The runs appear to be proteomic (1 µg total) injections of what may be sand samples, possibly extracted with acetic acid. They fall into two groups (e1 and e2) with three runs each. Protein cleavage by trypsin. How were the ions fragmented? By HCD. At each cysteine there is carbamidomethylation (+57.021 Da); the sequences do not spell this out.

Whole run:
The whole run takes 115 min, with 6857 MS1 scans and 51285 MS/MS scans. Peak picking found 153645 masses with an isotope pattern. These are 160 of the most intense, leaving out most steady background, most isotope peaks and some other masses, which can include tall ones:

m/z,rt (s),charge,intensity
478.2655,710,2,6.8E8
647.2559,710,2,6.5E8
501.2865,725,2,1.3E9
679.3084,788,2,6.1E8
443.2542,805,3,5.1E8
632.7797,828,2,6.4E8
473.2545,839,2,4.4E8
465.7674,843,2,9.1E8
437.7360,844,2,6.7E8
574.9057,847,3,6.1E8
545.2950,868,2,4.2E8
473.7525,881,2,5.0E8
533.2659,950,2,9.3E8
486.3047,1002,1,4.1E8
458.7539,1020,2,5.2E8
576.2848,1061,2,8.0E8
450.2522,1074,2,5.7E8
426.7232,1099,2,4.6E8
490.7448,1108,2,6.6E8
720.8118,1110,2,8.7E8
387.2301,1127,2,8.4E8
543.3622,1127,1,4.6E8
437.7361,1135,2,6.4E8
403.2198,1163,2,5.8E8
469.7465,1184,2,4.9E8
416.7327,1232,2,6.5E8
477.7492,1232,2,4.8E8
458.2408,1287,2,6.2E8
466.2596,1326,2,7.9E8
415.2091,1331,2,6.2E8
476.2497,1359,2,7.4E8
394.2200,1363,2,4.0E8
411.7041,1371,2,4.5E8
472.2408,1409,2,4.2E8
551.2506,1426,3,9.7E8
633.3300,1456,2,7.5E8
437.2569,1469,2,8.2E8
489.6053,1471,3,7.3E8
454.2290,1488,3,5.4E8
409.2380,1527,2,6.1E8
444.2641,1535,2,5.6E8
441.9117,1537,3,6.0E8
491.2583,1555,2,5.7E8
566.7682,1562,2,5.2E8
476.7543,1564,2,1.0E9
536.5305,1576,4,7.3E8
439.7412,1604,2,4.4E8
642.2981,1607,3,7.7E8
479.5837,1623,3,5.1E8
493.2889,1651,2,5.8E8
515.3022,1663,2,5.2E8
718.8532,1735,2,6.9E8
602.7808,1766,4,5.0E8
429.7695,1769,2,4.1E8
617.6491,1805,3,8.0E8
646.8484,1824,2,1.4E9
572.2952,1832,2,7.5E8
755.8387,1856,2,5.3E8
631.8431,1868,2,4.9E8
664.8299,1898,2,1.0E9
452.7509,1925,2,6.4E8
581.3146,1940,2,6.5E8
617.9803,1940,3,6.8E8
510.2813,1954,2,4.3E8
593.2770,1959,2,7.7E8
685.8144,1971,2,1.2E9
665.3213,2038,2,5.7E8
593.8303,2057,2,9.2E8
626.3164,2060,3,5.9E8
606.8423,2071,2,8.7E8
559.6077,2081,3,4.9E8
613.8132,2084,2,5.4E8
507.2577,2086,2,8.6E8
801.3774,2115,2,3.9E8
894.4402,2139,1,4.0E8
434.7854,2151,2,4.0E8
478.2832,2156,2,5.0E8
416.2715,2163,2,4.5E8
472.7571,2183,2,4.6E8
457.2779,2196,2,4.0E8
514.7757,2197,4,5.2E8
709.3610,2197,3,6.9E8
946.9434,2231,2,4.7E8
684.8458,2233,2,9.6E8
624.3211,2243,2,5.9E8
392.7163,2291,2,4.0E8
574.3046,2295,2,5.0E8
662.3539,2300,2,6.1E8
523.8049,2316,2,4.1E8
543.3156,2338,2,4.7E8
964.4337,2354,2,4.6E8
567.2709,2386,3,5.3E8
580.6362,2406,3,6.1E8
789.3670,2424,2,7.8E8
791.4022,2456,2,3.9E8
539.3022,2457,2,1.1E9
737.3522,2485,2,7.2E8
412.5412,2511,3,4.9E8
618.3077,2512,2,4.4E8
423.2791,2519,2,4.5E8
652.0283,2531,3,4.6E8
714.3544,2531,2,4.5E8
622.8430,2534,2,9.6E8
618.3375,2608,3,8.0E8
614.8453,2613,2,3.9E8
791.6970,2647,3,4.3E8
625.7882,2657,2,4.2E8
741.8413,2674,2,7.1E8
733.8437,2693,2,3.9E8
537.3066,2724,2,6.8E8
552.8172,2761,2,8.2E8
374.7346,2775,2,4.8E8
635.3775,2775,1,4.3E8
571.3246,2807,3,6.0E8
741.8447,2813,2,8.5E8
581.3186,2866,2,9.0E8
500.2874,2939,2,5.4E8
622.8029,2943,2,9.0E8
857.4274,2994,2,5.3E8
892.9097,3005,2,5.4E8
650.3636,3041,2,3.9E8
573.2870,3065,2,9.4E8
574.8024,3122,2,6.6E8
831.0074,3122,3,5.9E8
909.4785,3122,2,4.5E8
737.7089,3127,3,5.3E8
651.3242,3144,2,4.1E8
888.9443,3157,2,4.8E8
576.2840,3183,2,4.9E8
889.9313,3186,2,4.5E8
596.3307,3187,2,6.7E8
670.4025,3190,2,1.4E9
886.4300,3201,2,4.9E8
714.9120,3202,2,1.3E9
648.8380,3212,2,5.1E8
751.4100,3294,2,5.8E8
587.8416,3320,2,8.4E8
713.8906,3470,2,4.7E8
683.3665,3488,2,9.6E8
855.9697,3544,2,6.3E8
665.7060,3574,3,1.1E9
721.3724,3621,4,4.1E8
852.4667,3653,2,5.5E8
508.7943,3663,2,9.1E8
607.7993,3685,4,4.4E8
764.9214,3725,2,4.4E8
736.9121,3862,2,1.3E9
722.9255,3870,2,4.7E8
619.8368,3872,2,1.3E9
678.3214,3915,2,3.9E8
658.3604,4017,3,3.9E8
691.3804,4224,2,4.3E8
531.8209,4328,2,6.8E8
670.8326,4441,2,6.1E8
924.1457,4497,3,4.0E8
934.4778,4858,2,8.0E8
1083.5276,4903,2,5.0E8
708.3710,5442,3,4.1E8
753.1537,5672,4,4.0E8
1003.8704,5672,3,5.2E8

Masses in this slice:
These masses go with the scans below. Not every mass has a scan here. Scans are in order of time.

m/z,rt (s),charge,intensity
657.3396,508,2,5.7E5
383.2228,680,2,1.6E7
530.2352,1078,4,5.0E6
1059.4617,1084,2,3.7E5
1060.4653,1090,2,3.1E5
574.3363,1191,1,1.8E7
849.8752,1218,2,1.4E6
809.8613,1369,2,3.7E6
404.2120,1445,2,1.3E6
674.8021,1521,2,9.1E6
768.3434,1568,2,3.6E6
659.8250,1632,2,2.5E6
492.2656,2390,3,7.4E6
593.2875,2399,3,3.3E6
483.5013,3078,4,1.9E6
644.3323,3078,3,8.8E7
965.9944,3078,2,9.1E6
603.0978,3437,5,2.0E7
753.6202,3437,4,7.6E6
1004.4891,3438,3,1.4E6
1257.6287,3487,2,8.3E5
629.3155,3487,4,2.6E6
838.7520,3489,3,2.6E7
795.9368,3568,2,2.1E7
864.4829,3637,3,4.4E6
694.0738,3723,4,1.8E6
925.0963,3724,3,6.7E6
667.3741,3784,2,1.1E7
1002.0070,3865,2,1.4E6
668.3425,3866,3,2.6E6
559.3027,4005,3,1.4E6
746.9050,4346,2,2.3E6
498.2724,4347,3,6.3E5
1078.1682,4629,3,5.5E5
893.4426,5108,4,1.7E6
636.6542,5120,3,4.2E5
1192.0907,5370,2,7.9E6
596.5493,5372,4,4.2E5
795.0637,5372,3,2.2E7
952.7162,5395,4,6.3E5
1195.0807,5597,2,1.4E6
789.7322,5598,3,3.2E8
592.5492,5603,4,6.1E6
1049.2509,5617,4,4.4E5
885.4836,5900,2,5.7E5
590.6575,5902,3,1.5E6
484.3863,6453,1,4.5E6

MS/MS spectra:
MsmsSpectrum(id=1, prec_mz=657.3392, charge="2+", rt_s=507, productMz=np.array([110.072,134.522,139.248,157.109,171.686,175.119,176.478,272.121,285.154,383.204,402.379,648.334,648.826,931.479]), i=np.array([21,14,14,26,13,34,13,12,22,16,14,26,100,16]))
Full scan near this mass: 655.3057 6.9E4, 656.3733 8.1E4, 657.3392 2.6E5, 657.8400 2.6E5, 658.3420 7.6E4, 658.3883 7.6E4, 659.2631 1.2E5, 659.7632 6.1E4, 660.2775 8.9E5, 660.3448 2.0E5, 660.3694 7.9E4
Best hit: RPEVQHYQTR
Match confidence: 60%
Could also be: something else (40%)
Assignments:
648.826  precursor-17(2+)
175.119  y1
157.109  y1-18
648.334  precursor-18(2+)
110.072  immonium H
383.204  b3
931.479  y7

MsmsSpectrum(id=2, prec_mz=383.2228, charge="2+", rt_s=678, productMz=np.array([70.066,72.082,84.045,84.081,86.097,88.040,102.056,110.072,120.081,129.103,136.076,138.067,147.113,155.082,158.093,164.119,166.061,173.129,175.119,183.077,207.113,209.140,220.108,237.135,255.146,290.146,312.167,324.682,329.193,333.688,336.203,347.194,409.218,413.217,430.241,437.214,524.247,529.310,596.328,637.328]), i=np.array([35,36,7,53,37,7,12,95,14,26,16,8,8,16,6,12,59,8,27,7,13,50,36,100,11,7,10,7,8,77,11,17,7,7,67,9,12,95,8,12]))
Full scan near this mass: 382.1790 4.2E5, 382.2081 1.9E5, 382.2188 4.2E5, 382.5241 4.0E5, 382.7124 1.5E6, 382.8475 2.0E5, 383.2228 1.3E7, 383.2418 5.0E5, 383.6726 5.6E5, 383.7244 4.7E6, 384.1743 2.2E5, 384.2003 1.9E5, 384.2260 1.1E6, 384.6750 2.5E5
Best hit: VHVTGPR
Match confidence: 99%
Assignments:
237.135  b2
110.072  immonium H
529.310  y5
333.688  y6(2+)
430.241  y4
209.140  a2
72.082  immonium V
70.066  immonium P
175.119  y1
155.082  int. GP
207.113  y4-17(2+)
255.146  y2-17
336.203  b3
312.167  y3-17
329.193  y3
413.217  y4-17
324.682  y6-18(2+)
158.093  y1-17

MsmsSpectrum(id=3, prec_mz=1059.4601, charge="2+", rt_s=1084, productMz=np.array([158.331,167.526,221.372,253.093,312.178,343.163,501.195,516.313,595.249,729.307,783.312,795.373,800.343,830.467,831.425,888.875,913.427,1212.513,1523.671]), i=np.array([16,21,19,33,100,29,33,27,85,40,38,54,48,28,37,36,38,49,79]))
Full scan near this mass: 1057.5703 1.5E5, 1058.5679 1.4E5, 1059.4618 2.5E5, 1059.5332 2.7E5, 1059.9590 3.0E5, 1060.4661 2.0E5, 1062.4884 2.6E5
Best hit: NEVHDPVDGASSDAPAEDHR
Match confidence: 90%
Assignments:
312.178  y2
595.249  b5
1523.671  y15
795.373  y7
1212.513  y12
253.093  int. HD
343.163  b3

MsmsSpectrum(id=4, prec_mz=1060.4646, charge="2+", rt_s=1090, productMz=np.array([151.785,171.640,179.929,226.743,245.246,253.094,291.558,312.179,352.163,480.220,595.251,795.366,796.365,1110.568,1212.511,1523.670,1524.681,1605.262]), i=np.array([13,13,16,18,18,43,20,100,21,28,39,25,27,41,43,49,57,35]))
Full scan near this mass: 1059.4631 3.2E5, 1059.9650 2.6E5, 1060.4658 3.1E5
Best hit: NEVHDPVDGASSDAPAEDHR at M+2
Match confidence: 90%
Assignments:
312.179  y2
1524.681  y15 M+1
1523.670  y15
253.094  int. HD
1212.511  y12
595.251  b5
480.220  b4
796.365  y7 M+1
795.366  y7
352.163  int. VHD

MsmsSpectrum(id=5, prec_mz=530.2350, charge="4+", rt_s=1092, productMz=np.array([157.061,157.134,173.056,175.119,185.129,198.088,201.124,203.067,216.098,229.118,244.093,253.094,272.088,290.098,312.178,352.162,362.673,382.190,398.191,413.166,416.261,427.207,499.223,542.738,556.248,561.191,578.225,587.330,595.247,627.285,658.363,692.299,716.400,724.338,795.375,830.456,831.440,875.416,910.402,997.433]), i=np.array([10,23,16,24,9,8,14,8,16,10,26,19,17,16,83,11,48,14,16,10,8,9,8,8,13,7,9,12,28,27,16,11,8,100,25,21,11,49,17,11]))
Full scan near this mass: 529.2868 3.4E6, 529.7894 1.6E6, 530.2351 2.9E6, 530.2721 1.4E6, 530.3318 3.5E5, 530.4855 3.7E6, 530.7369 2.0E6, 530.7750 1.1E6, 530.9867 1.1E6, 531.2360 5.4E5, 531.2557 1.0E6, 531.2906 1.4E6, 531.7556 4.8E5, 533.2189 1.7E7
Same neutral mass as scan 3, in a different charge state and at about the same time. The peaks in common include that scan's b5, y2 and y7.
Best hit: NEVHDPVDGASSDAPAEDHR
Match confidence: 99%
Assignments:
724.338  y6
312.178  y2
362.673  y6(2+)
595.247  b5
627.285  y5
244.093  b2
795.375  y7
175.119  y1
253.094  int. HD
910.402  y8
272.088  int. SSD-18
290.098  int. SSD
398.191  y7(2+)
173.056  int. DG
216.098  a2
201.124  int. EV-28
556.248  y4
352.162  int. VHD
997.433  y9
692.299  b6
229.118  int. EV
413.166  int. PAED
578.225  b5-17
427.207  y3
203.067  int. SD
542.738  y10(2+)
499.223  y9(2+)

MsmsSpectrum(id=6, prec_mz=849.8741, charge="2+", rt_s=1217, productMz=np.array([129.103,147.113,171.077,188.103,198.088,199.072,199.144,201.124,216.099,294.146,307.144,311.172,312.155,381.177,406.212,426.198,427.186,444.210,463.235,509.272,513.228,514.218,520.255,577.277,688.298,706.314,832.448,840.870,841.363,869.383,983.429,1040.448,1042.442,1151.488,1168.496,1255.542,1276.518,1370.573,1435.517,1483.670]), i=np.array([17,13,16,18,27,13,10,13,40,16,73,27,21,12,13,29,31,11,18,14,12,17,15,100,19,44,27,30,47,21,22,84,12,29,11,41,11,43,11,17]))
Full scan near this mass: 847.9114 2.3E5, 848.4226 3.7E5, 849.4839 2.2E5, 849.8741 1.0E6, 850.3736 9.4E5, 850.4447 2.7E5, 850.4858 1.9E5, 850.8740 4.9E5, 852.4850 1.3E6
Best hit: QSIDSQGNYEGGGVCK
Match confidence: 99%
Assignments:
577.277  y6
1040.448  y10
307.144  y2
841.363  precursor-17(2+)
706.314  y7
1370.573  y13
1255.542  y12
216.099  b2
427.186  b4-17
840.870  precursor-18(2+)
426.198  b4-18
1151.488  y11-17
311.172  b3-18
198.088  b2-18
983.429  y9
312.155  b3-17
869.383  y8
188.103  a2
463.235  y4
1483.670  y14
514.218  b5-17
129.103  y1-18
520.255  y5
199.072  b2-17
201.124  int. SI
406.212  y3
147.113  y1
513.228  b5-18
1168.496  y11
444.210  b4
1276.518  b13-17

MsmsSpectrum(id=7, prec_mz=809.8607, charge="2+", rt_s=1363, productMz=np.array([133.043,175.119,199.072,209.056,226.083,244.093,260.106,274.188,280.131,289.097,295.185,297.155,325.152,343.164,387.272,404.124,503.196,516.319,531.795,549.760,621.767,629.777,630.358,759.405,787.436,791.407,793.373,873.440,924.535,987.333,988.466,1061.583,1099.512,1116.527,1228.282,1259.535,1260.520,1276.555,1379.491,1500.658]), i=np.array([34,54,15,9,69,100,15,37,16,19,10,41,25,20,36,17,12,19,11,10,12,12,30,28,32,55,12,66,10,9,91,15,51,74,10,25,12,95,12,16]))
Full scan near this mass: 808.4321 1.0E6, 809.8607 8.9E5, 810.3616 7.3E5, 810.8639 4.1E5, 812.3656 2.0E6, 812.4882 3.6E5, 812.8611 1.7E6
Best hit: ENVCQDNENEIVR
Match confidence: 99%
Assignments:
244.093  b2
1276.555  y10
988.466  y8
1116.527  y9
226.083  b2-18
873.440  y7
175.119  y1
1099.512  y9-17
274.188  y2
387.272  y3
133.043  immonium C(cam)
630.358  y5
759.405  y6
325.152  b3-18
1259.535  y10-17
343.164  b3
516.319  y4
289.097  int. CQ
404.124  int. CQD
260.106  int. VC
629.777  y10-18(2+)
503.196  b4
549.760  y9-18(2+)

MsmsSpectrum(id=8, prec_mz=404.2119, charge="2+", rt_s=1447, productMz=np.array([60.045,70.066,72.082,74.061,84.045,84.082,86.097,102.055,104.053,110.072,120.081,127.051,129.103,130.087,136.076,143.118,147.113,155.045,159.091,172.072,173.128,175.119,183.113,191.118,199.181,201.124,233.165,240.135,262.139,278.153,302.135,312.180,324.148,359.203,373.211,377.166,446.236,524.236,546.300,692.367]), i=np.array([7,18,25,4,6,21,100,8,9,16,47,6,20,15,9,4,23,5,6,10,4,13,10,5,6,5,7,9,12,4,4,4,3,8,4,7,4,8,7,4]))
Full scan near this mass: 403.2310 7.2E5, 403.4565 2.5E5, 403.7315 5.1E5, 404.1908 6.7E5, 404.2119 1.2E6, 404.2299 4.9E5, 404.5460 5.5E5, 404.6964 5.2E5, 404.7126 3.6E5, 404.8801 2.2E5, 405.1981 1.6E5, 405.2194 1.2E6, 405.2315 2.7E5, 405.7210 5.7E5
Best hit: unassigned

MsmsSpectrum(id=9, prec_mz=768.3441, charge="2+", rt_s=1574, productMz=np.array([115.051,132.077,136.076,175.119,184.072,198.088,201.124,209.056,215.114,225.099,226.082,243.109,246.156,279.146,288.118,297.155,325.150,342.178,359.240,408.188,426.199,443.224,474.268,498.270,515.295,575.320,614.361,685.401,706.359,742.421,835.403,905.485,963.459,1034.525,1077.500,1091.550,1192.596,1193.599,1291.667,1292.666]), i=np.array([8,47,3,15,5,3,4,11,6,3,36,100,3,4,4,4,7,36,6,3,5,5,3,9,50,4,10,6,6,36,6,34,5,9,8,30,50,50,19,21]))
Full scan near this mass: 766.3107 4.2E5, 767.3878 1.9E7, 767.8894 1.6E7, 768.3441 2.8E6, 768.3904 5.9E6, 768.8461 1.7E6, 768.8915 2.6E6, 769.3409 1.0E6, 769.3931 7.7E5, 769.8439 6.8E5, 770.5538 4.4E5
Best hit: DTNQNQEMTDAIR
Match confidence: 90%
Assignments:
175.119  y1
1077.500  y9
835.403  y7
359.240  y3
706.359  y6
963.459  y8
575.320  y5
474.268  y4

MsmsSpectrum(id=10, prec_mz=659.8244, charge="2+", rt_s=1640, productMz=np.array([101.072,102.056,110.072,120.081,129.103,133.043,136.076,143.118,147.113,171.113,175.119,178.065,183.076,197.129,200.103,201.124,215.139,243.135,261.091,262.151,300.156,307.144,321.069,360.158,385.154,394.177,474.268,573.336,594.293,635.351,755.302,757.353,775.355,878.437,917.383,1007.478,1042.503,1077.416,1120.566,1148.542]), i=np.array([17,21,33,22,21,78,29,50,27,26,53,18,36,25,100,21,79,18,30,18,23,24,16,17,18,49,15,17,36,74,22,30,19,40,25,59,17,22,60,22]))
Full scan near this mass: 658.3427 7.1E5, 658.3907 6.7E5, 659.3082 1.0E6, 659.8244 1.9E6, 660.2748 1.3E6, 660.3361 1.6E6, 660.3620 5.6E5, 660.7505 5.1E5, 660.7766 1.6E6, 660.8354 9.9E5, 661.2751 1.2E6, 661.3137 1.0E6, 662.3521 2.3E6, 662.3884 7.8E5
Best hit: AVSENNMVLADR
Match confidence: 90%
Assignments:
175.119  y1
143.118  a2
171.113  b2
1148.542  y10
102.056  immonium E
573.336  y5
474.268  y4

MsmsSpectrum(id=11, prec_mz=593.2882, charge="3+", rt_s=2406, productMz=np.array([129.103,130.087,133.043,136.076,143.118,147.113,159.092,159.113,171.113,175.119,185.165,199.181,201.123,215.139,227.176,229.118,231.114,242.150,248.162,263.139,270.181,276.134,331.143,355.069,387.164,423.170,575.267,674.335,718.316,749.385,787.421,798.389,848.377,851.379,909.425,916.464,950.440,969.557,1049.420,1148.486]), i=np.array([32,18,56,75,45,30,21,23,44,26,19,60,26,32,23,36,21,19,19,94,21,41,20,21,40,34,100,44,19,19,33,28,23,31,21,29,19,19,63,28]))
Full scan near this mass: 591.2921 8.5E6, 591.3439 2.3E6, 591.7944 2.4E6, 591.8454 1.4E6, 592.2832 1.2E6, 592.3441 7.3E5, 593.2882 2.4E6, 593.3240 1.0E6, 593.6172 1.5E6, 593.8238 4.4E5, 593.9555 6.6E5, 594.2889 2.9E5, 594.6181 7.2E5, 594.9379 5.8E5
Best hit: ILQFQVSDESEMSHK
Match confidence: 90%
Assignments:
1049.420  y9
199.181  a2
129.103  y1-18
147.113  y1
1148.486  y10
227.176  b2
718.316  y6
130.087  y1-17

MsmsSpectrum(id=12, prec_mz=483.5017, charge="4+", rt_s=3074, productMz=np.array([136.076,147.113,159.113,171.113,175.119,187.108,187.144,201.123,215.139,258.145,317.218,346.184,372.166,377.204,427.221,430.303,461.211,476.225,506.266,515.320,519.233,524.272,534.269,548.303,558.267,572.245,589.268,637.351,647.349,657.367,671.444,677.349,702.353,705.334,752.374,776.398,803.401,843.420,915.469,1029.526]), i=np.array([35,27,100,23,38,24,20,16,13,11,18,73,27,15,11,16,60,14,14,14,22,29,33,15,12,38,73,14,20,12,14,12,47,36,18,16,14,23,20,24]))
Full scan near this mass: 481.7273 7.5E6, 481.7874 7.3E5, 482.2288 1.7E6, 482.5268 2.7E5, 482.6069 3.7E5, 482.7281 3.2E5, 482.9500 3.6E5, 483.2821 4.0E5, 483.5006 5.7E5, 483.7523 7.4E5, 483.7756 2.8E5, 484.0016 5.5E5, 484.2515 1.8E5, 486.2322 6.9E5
Best hit: SVYAHFPINVTLQDGNR
Match confidence: 99%
Assignments:
159.113  a2
589.268  y5
346.184  y3
461.211  y4
702.353  y6
175.119  y1
572.245  y5-17
705.334  b6
136.076  immonium Y
372.166  int. YAH
187.108  b2
519.233  int. YAHF
187.144  int. TL-28
915.469  b8
201.123  int. VT
803.401  y7
215.139  int. TL
558.267  b5

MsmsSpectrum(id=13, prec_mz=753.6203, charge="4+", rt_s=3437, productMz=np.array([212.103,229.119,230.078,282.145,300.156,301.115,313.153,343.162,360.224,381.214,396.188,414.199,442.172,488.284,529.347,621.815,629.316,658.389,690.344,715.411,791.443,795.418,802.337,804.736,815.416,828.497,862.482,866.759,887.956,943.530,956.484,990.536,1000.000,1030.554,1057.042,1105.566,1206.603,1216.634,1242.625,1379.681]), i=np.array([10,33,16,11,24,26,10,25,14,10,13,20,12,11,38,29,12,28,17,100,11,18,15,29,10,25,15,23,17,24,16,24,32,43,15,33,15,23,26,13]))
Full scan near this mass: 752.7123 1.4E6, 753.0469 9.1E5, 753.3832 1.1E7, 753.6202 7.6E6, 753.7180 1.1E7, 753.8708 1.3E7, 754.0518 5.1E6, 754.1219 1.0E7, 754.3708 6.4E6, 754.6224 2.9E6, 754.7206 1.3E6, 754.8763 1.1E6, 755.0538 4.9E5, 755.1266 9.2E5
Best hit: IDNAWGNEISHANPLHHDQAFDLQIR
Match confidence: 99%
Assignments:
529.347  y4
1105.566  y9
229.119  b2
1000.000  y17(2+)
804.736  y21(3+)
621.815  y10(2+)
301.115  int. DNA
1242.625  y10
343.162  b3
990.536  y8
866.759  y22(3+)
414.199  b4
795.418  y13(2+)
690.344  y11(2+)
887.956  y15(2+)
230.078  int. DN
956.484  y16(2+)
1206.603  y21(2+)
862.482  y7
396.188  b4-18
1379.681  y11
791.443  y6
212.103  int. NP
Apparently also in the isolation window: EAVVETPNTTWSDIGGLQNVK [z=3] - b3 300.156, y3 360.224, y4 488.284, b6 629.316, y6 658.389, y7 715.411, y8 828.497, y10 1030.554, y11 1216.634

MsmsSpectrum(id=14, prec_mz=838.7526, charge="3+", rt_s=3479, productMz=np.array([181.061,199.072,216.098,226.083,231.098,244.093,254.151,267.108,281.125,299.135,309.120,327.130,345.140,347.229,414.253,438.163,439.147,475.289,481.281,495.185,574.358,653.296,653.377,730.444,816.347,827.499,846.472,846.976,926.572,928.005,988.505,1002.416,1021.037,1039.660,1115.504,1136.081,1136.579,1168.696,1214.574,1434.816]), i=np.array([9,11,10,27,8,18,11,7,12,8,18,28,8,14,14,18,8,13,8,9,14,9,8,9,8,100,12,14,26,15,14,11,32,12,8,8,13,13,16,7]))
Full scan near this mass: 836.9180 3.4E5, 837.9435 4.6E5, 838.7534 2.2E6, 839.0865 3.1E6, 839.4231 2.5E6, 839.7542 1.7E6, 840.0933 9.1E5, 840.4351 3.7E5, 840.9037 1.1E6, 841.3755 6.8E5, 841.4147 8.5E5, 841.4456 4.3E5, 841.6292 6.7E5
Best hit: ENTEGEYSGIEHEIVPGVVQSIK
Match confidence: 99%
Assignments:
827.499  y8
1021.037  y19(2+)
327.130  b3-18
226.083  b2-18
926.572  y9
244.093  b2
928.005  y17(2+)
574.358  y5
846.976  y16(2+) M+1
414.253  y8(2+)
347.229  y3
1136.579  y21(2+) M+1
1168.696  y11
475.289  y4
1039.660  y10
846.472  y16(2+)
254.151  int. VPG
216.098  a2
730.444  y7
653.377  y12(2+)
345.140  b3
231.098  int. TE
1136.081  y21(2+)
481.281  int. PGVVQ
267.108  int. EH

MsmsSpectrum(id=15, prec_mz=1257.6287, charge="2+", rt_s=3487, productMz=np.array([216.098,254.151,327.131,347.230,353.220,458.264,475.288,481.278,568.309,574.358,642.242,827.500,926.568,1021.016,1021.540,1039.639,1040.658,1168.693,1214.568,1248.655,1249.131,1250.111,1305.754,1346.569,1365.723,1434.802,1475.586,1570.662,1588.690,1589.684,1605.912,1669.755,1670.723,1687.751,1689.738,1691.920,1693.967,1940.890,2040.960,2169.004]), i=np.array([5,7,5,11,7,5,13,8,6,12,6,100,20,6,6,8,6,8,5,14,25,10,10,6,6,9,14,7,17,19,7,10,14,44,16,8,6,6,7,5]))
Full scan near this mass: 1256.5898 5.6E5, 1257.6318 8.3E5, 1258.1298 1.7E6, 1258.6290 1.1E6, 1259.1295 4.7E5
Same neutral mass as scan 14, at another charge and at about the same time. Shared peaks include scan 14's y3, y4, y5, y8, y9, y10 and y11.
Best hit: ENTEGEYSGIEHEIVPGVVQSIK
Match confidence: 99%
Assignments:
827.500  y8
1687.751  b15
926.568  y9
1589.684  b14 M+1
1588.690  b14
1670.723  b15-17
1475.586  b13
475.288  y4
574.358  y5
347.230  y3
1305.754  y12
1669.755  b15-18
1434.802  y13
1168.693  y11
481.278  int. PGVVQ
1691.920  y16
1039.639  y10
353.220  int. VPGV
1570.662  b14-18
254.151  int. VPG
1940.890  b18
1346.569  b12
642.242  b6-18
568.309  int. PGVVQS
216.098  a2
327.131  b3-18
458.264  y4-17

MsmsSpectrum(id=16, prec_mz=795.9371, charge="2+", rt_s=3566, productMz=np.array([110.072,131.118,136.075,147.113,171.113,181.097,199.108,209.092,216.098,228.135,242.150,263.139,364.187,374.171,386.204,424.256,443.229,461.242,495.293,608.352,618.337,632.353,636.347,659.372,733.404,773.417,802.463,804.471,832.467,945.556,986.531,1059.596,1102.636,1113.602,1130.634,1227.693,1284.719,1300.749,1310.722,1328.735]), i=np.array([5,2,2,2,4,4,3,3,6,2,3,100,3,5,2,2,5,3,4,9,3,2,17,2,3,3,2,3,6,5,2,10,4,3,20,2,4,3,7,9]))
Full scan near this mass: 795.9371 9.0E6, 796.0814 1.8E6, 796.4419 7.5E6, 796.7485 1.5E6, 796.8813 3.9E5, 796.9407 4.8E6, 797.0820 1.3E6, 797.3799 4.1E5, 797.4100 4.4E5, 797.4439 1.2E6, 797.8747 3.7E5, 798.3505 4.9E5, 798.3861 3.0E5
Best hit: TNLGLHPVLNAPTPF
Match confidence: 99%
Assignments:
263.139  y2
1130.634  b11
636.347  b6
1059.596  b10
1328.735  b13
608.352  a6
1310.722  b13-18
832.467  b8
216.098  b2
945.556  b9
110.072  immonium H
443.229  y4-18
1102.636  a11
171.113  int. LG
181.097  int. PT-18
495.293  int. PVLNA
199.108  int. PT
618.337  b6-18
804.471  a8
364.187  y3
461.242  y4
1113.602  b11-17
733.404  b7
386.204  b4
1227.693  b12
424.256  int. PVLN
228.135  int. NL

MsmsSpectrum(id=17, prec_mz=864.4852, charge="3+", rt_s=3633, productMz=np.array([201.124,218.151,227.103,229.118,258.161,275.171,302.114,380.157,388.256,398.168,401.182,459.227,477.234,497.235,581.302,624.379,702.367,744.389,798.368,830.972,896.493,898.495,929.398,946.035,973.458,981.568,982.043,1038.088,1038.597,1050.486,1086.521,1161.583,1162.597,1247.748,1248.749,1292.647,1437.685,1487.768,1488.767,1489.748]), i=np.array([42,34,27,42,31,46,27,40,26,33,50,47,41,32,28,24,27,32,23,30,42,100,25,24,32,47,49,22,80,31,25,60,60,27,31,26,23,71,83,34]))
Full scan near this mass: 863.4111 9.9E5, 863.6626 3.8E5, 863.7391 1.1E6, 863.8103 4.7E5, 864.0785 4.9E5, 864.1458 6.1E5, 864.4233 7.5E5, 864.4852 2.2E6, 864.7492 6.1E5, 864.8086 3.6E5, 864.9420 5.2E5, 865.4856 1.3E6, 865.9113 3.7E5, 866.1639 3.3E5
Best hit: EGQTVIAVMGIQDPVRPEVPAAIAK at M+2
Match confidence: 90%
Assignments:
1038.597  y20(2+) M+1
201.124  y2-17
896.493  y17(2+)
218.151  y2
398.168  b4-18
497.235  b5-18
1248.749  y12 M+1
830.972  y16(2+)
1247.748  y12
946.035  y18(2+)
624.379  y12(2+)
1038.088  y20(2+)

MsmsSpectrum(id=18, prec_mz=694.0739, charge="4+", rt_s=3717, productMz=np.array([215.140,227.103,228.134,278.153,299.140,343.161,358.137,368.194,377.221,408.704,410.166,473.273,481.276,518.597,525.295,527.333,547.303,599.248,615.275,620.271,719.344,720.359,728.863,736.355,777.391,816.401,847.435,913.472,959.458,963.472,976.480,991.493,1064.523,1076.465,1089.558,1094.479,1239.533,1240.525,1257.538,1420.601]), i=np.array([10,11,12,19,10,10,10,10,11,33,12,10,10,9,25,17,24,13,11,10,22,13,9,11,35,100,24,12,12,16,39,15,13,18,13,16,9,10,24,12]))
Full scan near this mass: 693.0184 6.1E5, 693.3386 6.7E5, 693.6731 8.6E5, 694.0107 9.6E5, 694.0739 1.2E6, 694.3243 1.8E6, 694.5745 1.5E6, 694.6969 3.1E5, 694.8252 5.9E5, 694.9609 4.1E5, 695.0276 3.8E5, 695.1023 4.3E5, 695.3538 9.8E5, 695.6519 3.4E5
Best hit: LNDPEHSAETYYYTIENDQLVMK
Match confidence: 90%
Assignments:
976.480  y8
1257.538  b11
847.435  y7
278.153  y2
1076.465  b10-18
1094.479  b10
1089.558  y9
228.134  b2
1420.601  b12
959.458  y8-17
377.221  y3
620.271  b11-18(2+)
343.161  b3
358.137  int. NDQ
1239.533  b11-18
Apparently also in the isolation window: AVQSLPEGTMTFPGDVSWR [z=3] - y4 547.303, y6 719.344, y7 816.401, y8 963.472, y9 1064.523

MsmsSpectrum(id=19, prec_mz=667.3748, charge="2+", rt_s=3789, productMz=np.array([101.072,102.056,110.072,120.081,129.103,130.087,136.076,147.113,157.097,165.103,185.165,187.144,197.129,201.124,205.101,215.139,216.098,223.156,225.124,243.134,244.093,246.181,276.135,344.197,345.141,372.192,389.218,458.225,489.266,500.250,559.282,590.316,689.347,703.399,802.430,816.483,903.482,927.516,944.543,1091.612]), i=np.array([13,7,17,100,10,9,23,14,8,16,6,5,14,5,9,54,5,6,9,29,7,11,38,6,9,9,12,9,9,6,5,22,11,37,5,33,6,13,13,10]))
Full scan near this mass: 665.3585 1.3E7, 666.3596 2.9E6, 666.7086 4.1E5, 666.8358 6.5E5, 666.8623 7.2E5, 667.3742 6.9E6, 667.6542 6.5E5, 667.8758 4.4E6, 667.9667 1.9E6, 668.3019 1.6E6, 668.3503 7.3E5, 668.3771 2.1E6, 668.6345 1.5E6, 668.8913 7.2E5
Best hit: ELFQILTNEVK
Match confidence: 99%
Assignments:
120.081  immonium F
215.139  a2
276.135  int. FQ
703.399  y6
816.483  y7
243.134  b2
590.316  y5
147.113  y1
101.072  immonium Q
927.516  y8-17
944.543  y8
389.218  int. LFQ
246.181  y2
129.103  y1-18
1091.612  y9
372.192  b3-18
345.141  int. TNE
489.266  y4
458.225  int. LTNE
225.124  b2-18
130.087  y1-17
244.093  int. NE
102.056  a1
500.250  b4-18
216.098  int. TN

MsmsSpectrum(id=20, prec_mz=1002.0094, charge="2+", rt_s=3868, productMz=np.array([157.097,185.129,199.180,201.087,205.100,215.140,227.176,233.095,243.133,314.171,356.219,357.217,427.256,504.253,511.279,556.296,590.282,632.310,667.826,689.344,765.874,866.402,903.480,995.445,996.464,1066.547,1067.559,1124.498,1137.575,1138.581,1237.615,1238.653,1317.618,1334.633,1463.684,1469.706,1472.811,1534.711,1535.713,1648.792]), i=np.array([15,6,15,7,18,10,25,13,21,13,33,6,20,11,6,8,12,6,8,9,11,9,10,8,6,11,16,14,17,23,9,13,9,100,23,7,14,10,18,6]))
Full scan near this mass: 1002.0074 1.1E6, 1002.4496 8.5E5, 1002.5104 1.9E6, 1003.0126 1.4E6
Best hit: ILELAEPIEESFQGGSAGR
Match confidence: 99%
Assignments:
1334.633  y13
356.219  b3
227.176  b2
1463.684  y14
243.133  int. LE
427.256  int. LELA
1535.713  y15 M+1
199.180  a2
1124.498  y11
314.171  int. ELA
504.253  y6
1534.711  y15
215.140  int. LE-28
1317.618  y13-17
866.402  y9
995.445  y10
667.826  y13(2+)
201.087  int. AE
632.310  y7
185.129  int. LA

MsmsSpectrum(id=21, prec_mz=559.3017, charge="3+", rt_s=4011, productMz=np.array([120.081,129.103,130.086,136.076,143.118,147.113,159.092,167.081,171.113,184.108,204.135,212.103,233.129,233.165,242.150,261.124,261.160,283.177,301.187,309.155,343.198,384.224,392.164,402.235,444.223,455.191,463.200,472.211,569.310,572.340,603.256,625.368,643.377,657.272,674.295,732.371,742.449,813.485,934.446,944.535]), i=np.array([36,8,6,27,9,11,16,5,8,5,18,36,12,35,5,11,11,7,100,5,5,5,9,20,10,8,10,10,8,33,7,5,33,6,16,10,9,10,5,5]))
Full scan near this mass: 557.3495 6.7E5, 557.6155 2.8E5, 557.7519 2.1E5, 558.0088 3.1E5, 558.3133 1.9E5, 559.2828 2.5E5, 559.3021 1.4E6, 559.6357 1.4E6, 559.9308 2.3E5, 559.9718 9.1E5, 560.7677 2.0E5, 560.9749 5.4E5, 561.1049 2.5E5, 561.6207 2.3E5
Best hit: IFPNPYMAVAGLTPGK
Match confidence: 99%
Assignments:
301.187  y3
120.081  immonium F
212.103  int. PN
233.165  a2
643.377  y7
572.340  y6
136.076  immonium Y
402.235  y4
204.135  y2
674.295  int. PNPYMA
233.129  int. PY-28
261.124  int. PY
261.160  b2
147.113  y1
463.200  int. PYMA
813.485  y9
732.371  b6
143.118  int. AV-28
392.164  int. PYM
742.449  y8
171.113  int. AV
129.103  y1-18
569.310  b5
603.256  int. PNPYM
283.177  y3-18
130.086  y1-17
309.155  int. PNP
184.108  int. PN-28
934.446  b8
343.198  int. AGLT
384.224  y4-18
242.150  int. AVA
625.368  y7-18

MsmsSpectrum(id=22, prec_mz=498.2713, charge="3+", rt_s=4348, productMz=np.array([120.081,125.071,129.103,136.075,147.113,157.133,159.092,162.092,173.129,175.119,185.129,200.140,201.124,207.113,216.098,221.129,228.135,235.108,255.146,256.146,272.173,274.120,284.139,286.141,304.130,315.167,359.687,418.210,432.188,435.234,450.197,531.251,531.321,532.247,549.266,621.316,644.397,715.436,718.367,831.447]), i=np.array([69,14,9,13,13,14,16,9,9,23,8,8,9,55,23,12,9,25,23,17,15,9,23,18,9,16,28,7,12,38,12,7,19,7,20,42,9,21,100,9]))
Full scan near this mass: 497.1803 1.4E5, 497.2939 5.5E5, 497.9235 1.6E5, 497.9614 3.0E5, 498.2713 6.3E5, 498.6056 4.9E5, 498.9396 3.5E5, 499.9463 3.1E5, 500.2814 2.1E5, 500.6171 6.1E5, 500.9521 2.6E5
Best hit: SFSQVLLPWYPR
Match confidence: 99%
Assignments:
718.367  y5
120.081  immonium F
207.113  a2
621.316  y4
435.234  y3
359.687  y5(2+)
235.108  b2
284.139  int. PW
216.098  int. SQ
175.119  y1
255.146  y2-17
549.266  b5
256.146  int. PW-28
159.092  immonium W
315.167  int. SQV
272.173  y2
136.075  immonium Y
432.188  b4-18
450.197  b4
228.135  int. QV
304.130  b3-18
831.447  y6
200.140  int. QV-28
418.210  y3-17
531.251  b5-18
532.247  b5-17

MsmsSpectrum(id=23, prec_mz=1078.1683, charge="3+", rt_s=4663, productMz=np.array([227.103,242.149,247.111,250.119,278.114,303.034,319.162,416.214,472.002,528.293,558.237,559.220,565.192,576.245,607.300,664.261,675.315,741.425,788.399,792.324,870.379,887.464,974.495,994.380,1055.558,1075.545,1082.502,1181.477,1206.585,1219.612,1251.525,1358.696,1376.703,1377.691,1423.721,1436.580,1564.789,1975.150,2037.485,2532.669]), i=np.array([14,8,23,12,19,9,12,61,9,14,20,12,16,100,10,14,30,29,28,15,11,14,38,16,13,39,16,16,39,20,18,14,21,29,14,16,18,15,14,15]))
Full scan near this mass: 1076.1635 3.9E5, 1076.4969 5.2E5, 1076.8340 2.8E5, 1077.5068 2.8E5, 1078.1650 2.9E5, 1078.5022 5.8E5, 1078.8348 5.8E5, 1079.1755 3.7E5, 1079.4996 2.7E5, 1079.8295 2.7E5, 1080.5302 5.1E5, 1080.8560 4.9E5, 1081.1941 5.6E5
Best hit: NYDGDVQSDSVAQGYGSLGLMTSVLVCPDGK
Match confidence: 99%
Assignments:
576.245  y5
416.214  y4
1206.585  y11
1075.545  y10
974.495  y9
675.315  y6
788.399  y7
1376.703  y13
558.237  y5-18
278.114  b2
1251.525  b12
994.380  b9
1436.580  b14
565.192  b5
792.324  b7
1358.696  y13-18
664.261  b6
887.464  y8
559.220  y5-17
319.162  y3
250.119  a2

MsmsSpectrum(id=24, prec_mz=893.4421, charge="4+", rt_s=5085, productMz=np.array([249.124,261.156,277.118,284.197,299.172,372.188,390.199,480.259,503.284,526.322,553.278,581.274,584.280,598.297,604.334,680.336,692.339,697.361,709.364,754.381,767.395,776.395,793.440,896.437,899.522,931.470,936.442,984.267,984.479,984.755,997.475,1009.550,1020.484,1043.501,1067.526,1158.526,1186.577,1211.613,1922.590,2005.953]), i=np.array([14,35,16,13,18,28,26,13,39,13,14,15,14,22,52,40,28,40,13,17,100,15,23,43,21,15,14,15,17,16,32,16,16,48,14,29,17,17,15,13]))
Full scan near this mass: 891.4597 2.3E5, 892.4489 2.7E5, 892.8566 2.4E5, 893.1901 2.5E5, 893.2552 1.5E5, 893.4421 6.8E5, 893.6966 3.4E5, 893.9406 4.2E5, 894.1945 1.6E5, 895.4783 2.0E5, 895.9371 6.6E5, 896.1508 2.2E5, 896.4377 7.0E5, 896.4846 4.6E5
Best hit: no reliable match

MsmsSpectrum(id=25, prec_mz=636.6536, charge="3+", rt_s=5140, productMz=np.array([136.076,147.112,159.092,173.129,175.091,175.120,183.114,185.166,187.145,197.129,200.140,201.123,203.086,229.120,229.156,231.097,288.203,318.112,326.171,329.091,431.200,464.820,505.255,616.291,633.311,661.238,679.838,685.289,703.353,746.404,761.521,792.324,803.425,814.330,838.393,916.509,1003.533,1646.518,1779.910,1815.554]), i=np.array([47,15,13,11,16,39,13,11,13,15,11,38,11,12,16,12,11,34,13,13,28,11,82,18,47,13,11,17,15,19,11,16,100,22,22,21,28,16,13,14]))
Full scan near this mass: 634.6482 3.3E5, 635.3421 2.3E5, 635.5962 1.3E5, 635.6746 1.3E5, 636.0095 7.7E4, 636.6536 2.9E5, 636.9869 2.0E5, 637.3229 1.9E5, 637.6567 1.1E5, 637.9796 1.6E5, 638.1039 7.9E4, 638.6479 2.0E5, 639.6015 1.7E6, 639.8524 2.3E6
Best hit: MADMLTEISLGLQGCLR
Match confidence: 99%
Assignments:
803.425  y7
505.255  y4
633.311  y5
175.120  y1
201.123  int. IS
318.112  b3
1003.533  y9
431.200  y3-17
916.509  y8
746.404  y6
616.291  y5-17
792.324  b7
175.091  a2
183.114  int. IS-18
231.097  int. TE
173.129  int. IS-28
203.086  b2
288.203  y2

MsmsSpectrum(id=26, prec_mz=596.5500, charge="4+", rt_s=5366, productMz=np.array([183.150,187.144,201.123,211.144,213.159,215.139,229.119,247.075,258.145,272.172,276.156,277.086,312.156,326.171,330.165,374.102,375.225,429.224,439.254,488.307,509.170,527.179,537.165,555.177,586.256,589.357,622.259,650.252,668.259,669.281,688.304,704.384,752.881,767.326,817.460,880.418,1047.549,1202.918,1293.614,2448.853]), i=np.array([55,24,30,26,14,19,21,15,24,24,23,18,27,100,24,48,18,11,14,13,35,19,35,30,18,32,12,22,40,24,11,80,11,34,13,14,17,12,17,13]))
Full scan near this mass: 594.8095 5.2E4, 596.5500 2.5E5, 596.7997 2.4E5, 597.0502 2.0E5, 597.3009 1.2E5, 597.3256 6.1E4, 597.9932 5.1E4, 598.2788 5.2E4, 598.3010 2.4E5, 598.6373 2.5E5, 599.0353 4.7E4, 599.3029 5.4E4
Best hit: EM(ox)DYIVLPIDMETIDTLVEK
Match confidence: 99%
Assignments:
326.171  int. PID
704.384  y6
183.150  int. LP-28
374.102  b3-18
668.259  b5
537.165  b4-18
767.326  b6
589.357  y5
555.177  b4
201.123  int. ID-28
312.156  int. TID-18
211.144  int. LP
187.144  int. TI-28
330.165  int. TID
258.145  y2-18
276.156  y2
650.252  b5-18
229.119  int. ID
527.179  a4
215.139  int. TI
586.256  int. PIDME
375.225  y3
277.086  b2
1293.614  y11
1047.549  y9
247.075  int. DM
439.254  int. LPID
213.159  int. IV
880.418  b7
817.460  y7
488.307  y4

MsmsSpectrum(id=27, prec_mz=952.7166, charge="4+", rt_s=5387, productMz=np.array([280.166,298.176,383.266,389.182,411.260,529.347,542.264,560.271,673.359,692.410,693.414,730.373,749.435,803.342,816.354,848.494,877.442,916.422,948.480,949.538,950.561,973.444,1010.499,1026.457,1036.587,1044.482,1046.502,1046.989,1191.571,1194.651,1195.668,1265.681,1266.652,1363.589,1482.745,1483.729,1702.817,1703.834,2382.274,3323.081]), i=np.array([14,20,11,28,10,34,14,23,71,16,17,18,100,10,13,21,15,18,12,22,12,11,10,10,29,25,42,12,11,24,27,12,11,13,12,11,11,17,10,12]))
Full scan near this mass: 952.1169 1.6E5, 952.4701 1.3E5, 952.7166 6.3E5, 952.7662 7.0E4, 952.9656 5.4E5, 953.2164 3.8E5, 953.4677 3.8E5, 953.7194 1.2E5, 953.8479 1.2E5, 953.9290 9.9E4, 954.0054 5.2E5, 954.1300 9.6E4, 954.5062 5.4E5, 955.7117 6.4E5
Best hit: FDPSLIPEMGSMGLLGAPYQGYGCAGTSTVGYGLIAR at M+1
Match confidence: 75%
Could also be: FDPSLIPEMGSMGLLGAPYQ(deam)GYGCAGTSTVGYGLIAR (15%)
A deamidated peptide is hard to tell from a heavier isotope of the unmodified one.
Assignments (best match):
749.435  y7
673.359  b6
529.347  y5
1036.587  y10
389.182  int. PYQ
1194.651  y12
560.271  b5
949.538  y9
848.494  y8
298.176  int. PSL
693.414  y6 M+1
1703.834  y17 M+1
692.410  y6
280.166  int. PSL-18
542.264  b5-18
1265.681  y13
1482.745  y15
1702.817  y17
411.260  int. PSLI

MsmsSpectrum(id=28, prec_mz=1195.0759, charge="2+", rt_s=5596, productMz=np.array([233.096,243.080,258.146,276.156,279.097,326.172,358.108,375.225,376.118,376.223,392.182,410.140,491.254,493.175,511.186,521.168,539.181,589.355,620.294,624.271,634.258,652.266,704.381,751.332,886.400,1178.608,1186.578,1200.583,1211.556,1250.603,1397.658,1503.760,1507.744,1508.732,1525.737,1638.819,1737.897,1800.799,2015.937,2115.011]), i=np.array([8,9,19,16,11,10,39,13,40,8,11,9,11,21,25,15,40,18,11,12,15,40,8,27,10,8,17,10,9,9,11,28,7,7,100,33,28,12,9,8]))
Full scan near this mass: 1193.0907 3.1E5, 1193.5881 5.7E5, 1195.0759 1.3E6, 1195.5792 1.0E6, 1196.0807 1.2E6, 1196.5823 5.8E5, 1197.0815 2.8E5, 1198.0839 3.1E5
Relative to scan 26, this peptide measures about 5.97 Da heavier. The peaks in common include that scan's y2, y3, y5 and y6.
Best hit: EMDYIVLPIDMETIDTLVEK and a sodium ion in place of a proton (+21.982 Da), position not fixed by the fragments
Match confidence: 90%
Assignments:
1525.737  y13
539.181  b4
376.118  b3
652.266  b5
358.108  b3-18
1638.819  y14
1737.897  y15
751.332  b6
511.186  a4
258.146  y2-18
589.355  y5
1186.578  precursor-17(2+)
276.156  y2
634.258  b5-18
521.168  b4-18
375.225  y3
1800.799  b15
624.271  a5
279.097  int. DY
392.182  int. DYI
243.080  b2-18
1211.556  b10
410.140  int. MDY
233.096  a2
704.381  y6
1178.608  y10
376.223  int. YIV
1508.732  y13-17
1507.744  y13-18

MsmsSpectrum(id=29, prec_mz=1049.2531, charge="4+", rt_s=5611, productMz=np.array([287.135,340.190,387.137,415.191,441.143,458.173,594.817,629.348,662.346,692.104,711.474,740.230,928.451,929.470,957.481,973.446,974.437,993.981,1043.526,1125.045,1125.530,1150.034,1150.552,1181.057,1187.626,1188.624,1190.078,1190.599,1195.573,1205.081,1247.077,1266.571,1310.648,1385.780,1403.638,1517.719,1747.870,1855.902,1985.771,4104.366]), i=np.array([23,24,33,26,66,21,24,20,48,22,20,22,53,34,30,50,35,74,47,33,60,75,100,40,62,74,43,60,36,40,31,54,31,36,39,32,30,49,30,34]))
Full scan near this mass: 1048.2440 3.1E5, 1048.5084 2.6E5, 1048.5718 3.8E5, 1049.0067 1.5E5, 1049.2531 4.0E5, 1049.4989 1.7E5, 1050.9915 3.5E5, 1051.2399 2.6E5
Best hit: SGAAQGLCEVLAGAGTEQLEYVMPEIIHATESTDVSAETR at M+3
Match confidence: 80%
Could also be: SGAAQGLCEVLAGAGTEQ(deam)LEYVMPEIIHATESTDVSAETR at M+2 (5%); something else (15%)
A deamidated peptide is hard to tell from a heavier isotope of the unmodified one.
Assignments (best match):
993.981  y18(2+)
1266.571  y12
928.451  y17(2+)
973.446  b10
1855.902  y17
662.346  y6
1043.526  y19(2+)
1181.057  y21-17(2+)
1403.638  y13
1125.045  y20(2+)
1517.719  y28(2+)
415.191  b5
287.135  b4

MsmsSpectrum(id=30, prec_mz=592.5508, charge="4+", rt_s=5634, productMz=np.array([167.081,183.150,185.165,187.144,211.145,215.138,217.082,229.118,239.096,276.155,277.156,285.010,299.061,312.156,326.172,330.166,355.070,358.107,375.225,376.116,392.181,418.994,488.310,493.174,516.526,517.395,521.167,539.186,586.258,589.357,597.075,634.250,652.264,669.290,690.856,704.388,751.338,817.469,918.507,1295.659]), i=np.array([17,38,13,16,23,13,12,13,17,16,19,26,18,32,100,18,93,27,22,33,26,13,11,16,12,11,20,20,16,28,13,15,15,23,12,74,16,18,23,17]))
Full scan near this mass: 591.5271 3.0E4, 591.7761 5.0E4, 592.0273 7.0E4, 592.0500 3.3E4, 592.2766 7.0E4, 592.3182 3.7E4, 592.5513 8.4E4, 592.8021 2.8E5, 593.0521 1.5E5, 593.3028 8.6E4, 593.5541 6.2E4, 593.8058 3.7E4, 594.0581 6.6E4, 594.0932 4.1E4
Compared with scan 26, this peptide measures about 16.00 Da lighter. The peaks in common include scan 26's y2, y3, y4, y5, y6 and y7. Shifted by that mass: that scan's b4 to 539.186, b5 to 652.264, b6 to 751.338.
Best hit: EMDYIVLPIDMETIDTLVEK
Match confidence: 99%
Assignments:
326.172  int. PID
704.388  y6
376.116  b3
312.156  int. TID-18
589.357  y5
358.107  b3-18
392.181  int. DYI
918.507  y8
375.225  y3
521.167  b4-18
539.186  b4
817.469  y7
330.166  int. TID
586.258  int. PIDME
276.155  y2
751.338  b6
652.264  b5
634.250  b5-18
488.310  y4

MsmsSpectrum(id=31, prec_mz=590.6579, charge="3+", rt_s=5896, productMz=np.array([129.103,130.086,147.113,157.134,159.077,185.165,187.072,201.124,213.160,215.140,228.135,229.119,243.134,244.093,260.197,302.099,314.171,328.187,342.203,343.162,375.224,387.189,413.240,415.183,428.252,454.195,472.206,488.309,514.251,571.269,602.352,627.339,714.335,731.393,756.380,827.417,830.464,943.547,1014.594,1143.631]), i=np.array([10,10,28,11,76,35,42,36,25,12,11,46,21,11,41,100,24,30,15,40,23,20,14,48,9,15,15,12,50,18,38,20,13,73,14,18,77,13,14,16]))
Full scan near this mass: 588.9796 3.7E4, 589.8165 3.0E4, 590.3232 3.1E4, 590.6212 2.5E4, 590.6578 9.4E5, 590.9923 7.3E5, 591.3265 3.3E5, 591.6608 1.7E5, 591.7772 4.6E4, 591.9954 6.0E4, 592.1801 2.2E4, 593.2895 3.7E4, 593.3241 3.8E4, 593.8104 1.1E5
Best hit: DADLVIEAIVENIDIK
Match confidence: 99%
Assignments:
302.099  b3
830.464  y7
159.077  a2
731.393  y6
514.251  b5
415.183  b4
229.119  int. DL
187.072  b2
260.197  y2
343.162  int. VEN
602.352  y5
201.124  int. DL-28
185.165  int. LV-28
328.187  int. DLV
147.113  y1
213.160  int. LV
314.171  int. IEA
375.224  y3
243.134  int. IE
387.189  a4
627.339  b6
827.417  b8
1143.631  y10
342.203  int. VIE
472.206  int. ENID
1014.594  y9
756.380  b7
413.240  int. VIEA
943.547  y8
215.140  int. IE-28
488.309  y4
228.135  int. NI
244.093  int. EN
130.086  y1-17
129.103  y1-18

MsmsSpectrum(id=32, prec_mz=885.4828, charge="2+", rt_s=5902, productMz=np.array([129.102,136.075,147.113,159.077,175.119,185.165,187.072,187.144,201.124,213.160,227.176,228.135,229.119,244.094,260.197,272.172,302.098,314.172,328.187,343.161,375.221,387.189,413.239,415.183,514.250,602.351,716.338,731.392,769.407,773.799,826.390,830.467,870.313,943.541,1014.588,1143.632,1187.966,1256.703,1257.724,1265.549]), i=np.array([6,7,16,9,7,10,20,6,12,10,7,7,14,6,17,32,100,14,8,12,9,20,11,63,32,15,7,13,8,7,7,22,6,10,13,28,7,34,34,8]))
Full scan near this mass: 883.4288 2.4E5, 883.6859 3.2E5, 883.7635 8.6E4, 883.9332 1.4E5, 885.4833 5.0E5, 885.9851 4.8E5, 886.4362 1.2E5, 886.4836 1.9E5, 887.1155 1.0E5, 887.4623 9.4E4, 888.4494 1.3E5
Same neutral mass as scan 31, at another charge and at about the same time. The peaks in common include scan 31's y2, y3, y5, y6, y7, y8, y9 and y10.
Best hit: DADLVIEAIVENIDIK
Match confidence: 99%
Assignments:
302.098  b3
415.183  b4
1256.703  y11
514.250  b5
1143.632  y10
830.467  y7
387.189  a4
187.072  b2
260.197  y2
147.113  y1
602.351  y5
229.119  int. DL
314.172  int. IEA
1014.588  y9
731.392  y6
201.124  int. DL-28
343.161  int. VEN
413.239  int. VIEA
943.541  y8
185.165  int. LV-28
213.160  int. LV
159.077  a2
375.221  y3
328.187  int. DLV
228.135  int. NI
244.094  int. EN
129.102  y1-18

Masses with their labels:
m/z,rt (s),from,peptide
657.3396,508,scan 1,RPEVQHYQTR (uncertain)
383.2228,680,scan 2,VHVTGPR
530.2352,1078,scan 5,NEVHDPVDGASSDAPAEDHR
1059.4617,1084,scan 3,NEVHDPVDGASSDAPAEDHR
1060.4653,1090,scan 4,NEVHDPVDGASSDAPAEDHR at M+2
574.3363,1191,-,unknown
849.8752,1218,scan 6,QSIDSQGNYEGGGVCK
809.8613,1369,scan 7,ENVCQDNENEIVR
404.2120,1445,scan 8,unknown
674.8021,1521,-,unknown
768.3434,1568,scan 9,DTNQNQEMTDAIR
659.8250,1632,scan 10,AVSENNMVLADR
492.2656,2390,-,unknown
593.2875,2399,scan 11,ILQFQVSDESEMSHK
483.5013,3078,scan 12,SVYAHFPINVTLQDGNR
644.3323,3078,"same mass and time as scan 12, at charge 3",SVYAHFPINVTLQDGNR
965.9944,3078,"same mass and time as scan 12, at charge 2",SVYAHFPINVTLQDGNR
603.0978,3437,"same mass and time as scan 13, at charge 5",IDNAWGNEISHANPLHHDQAFDLQIR
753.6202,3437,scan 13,IDNAWGNEISHANPLHHDQAFDLQIR
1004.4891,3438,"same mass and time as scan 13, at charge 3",IDNAWGNEISHANPLHHDQAFDLQIR
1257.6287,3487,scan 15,ENTEGEYSGIEHEIVPGVVQSIK
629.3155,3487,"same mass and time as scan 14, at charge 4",ENTEGEYSGIEHEIVPGVVQSIK
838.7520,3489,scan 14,ENTEGEYSGIEHEIVPGVVQSIK
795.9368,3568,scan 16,TNLGLHPVLNAPTPF
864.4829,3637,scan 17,EGQTVIAVMGIQDPVRPEVPAAIAK at M+2
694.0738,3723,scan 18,LNDPEHSAETYYYTIENDQLVMK
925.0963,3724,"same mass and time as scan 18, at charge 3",LNDPEHSAETYYYTIENDQLVMK
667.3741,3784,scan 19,ELFQILTNEVK
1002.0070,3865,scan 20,ILELAEPIEESFQGGSAGR
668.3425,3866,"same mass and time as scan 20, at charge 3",ILELAEPIEESFQGGSAGR
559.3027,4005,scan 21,IFPNPYMAVAGLTPGK
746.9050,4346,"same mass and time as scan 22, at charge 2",SFSQVLLPWYPR
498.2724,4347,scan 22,SFSQVLLPWYPR
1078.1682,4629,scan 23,NYDGDVQSDSVAQGYGSLGLMTSVLVCPDGK
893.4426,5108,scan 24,unknown
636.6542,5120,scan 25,MADMLTEISLGLQGCLR
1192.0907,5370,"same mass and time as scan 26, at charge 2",EM(ox)DYIVLPIDMETIDTLVEK
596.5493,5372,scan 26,EM(ox)DYIVLPIDMETIDTLVEK
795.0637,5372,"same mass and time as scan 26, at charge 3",EM(ox)DYIVLPIDMETIDTLVEK
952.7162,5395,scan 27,FDPSLIPEMGSMGLLGAPYQGYGCAGTSTVGYGLIAR at M+1 (uncertain)
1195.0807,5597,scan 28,EMDYIVLPIDMETIDTLVEK + a sodium ion in place of a proton (+21.982 Da) (site open)
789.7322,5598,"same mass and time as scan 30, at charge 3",EMDYIVLPIDMETIDTLVEK
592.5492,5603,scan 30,EMDYIVLPIDMETIDTLVEK
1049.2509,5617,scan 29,SGAAQGLCEVLAGAGTEQLEYVMPEIIHATESTDVSAETR at M+3 (uncertain)
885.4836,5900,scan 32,DADLVIEAIVENIDIK
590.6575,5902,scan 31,DADLVIEAIVENIDIK
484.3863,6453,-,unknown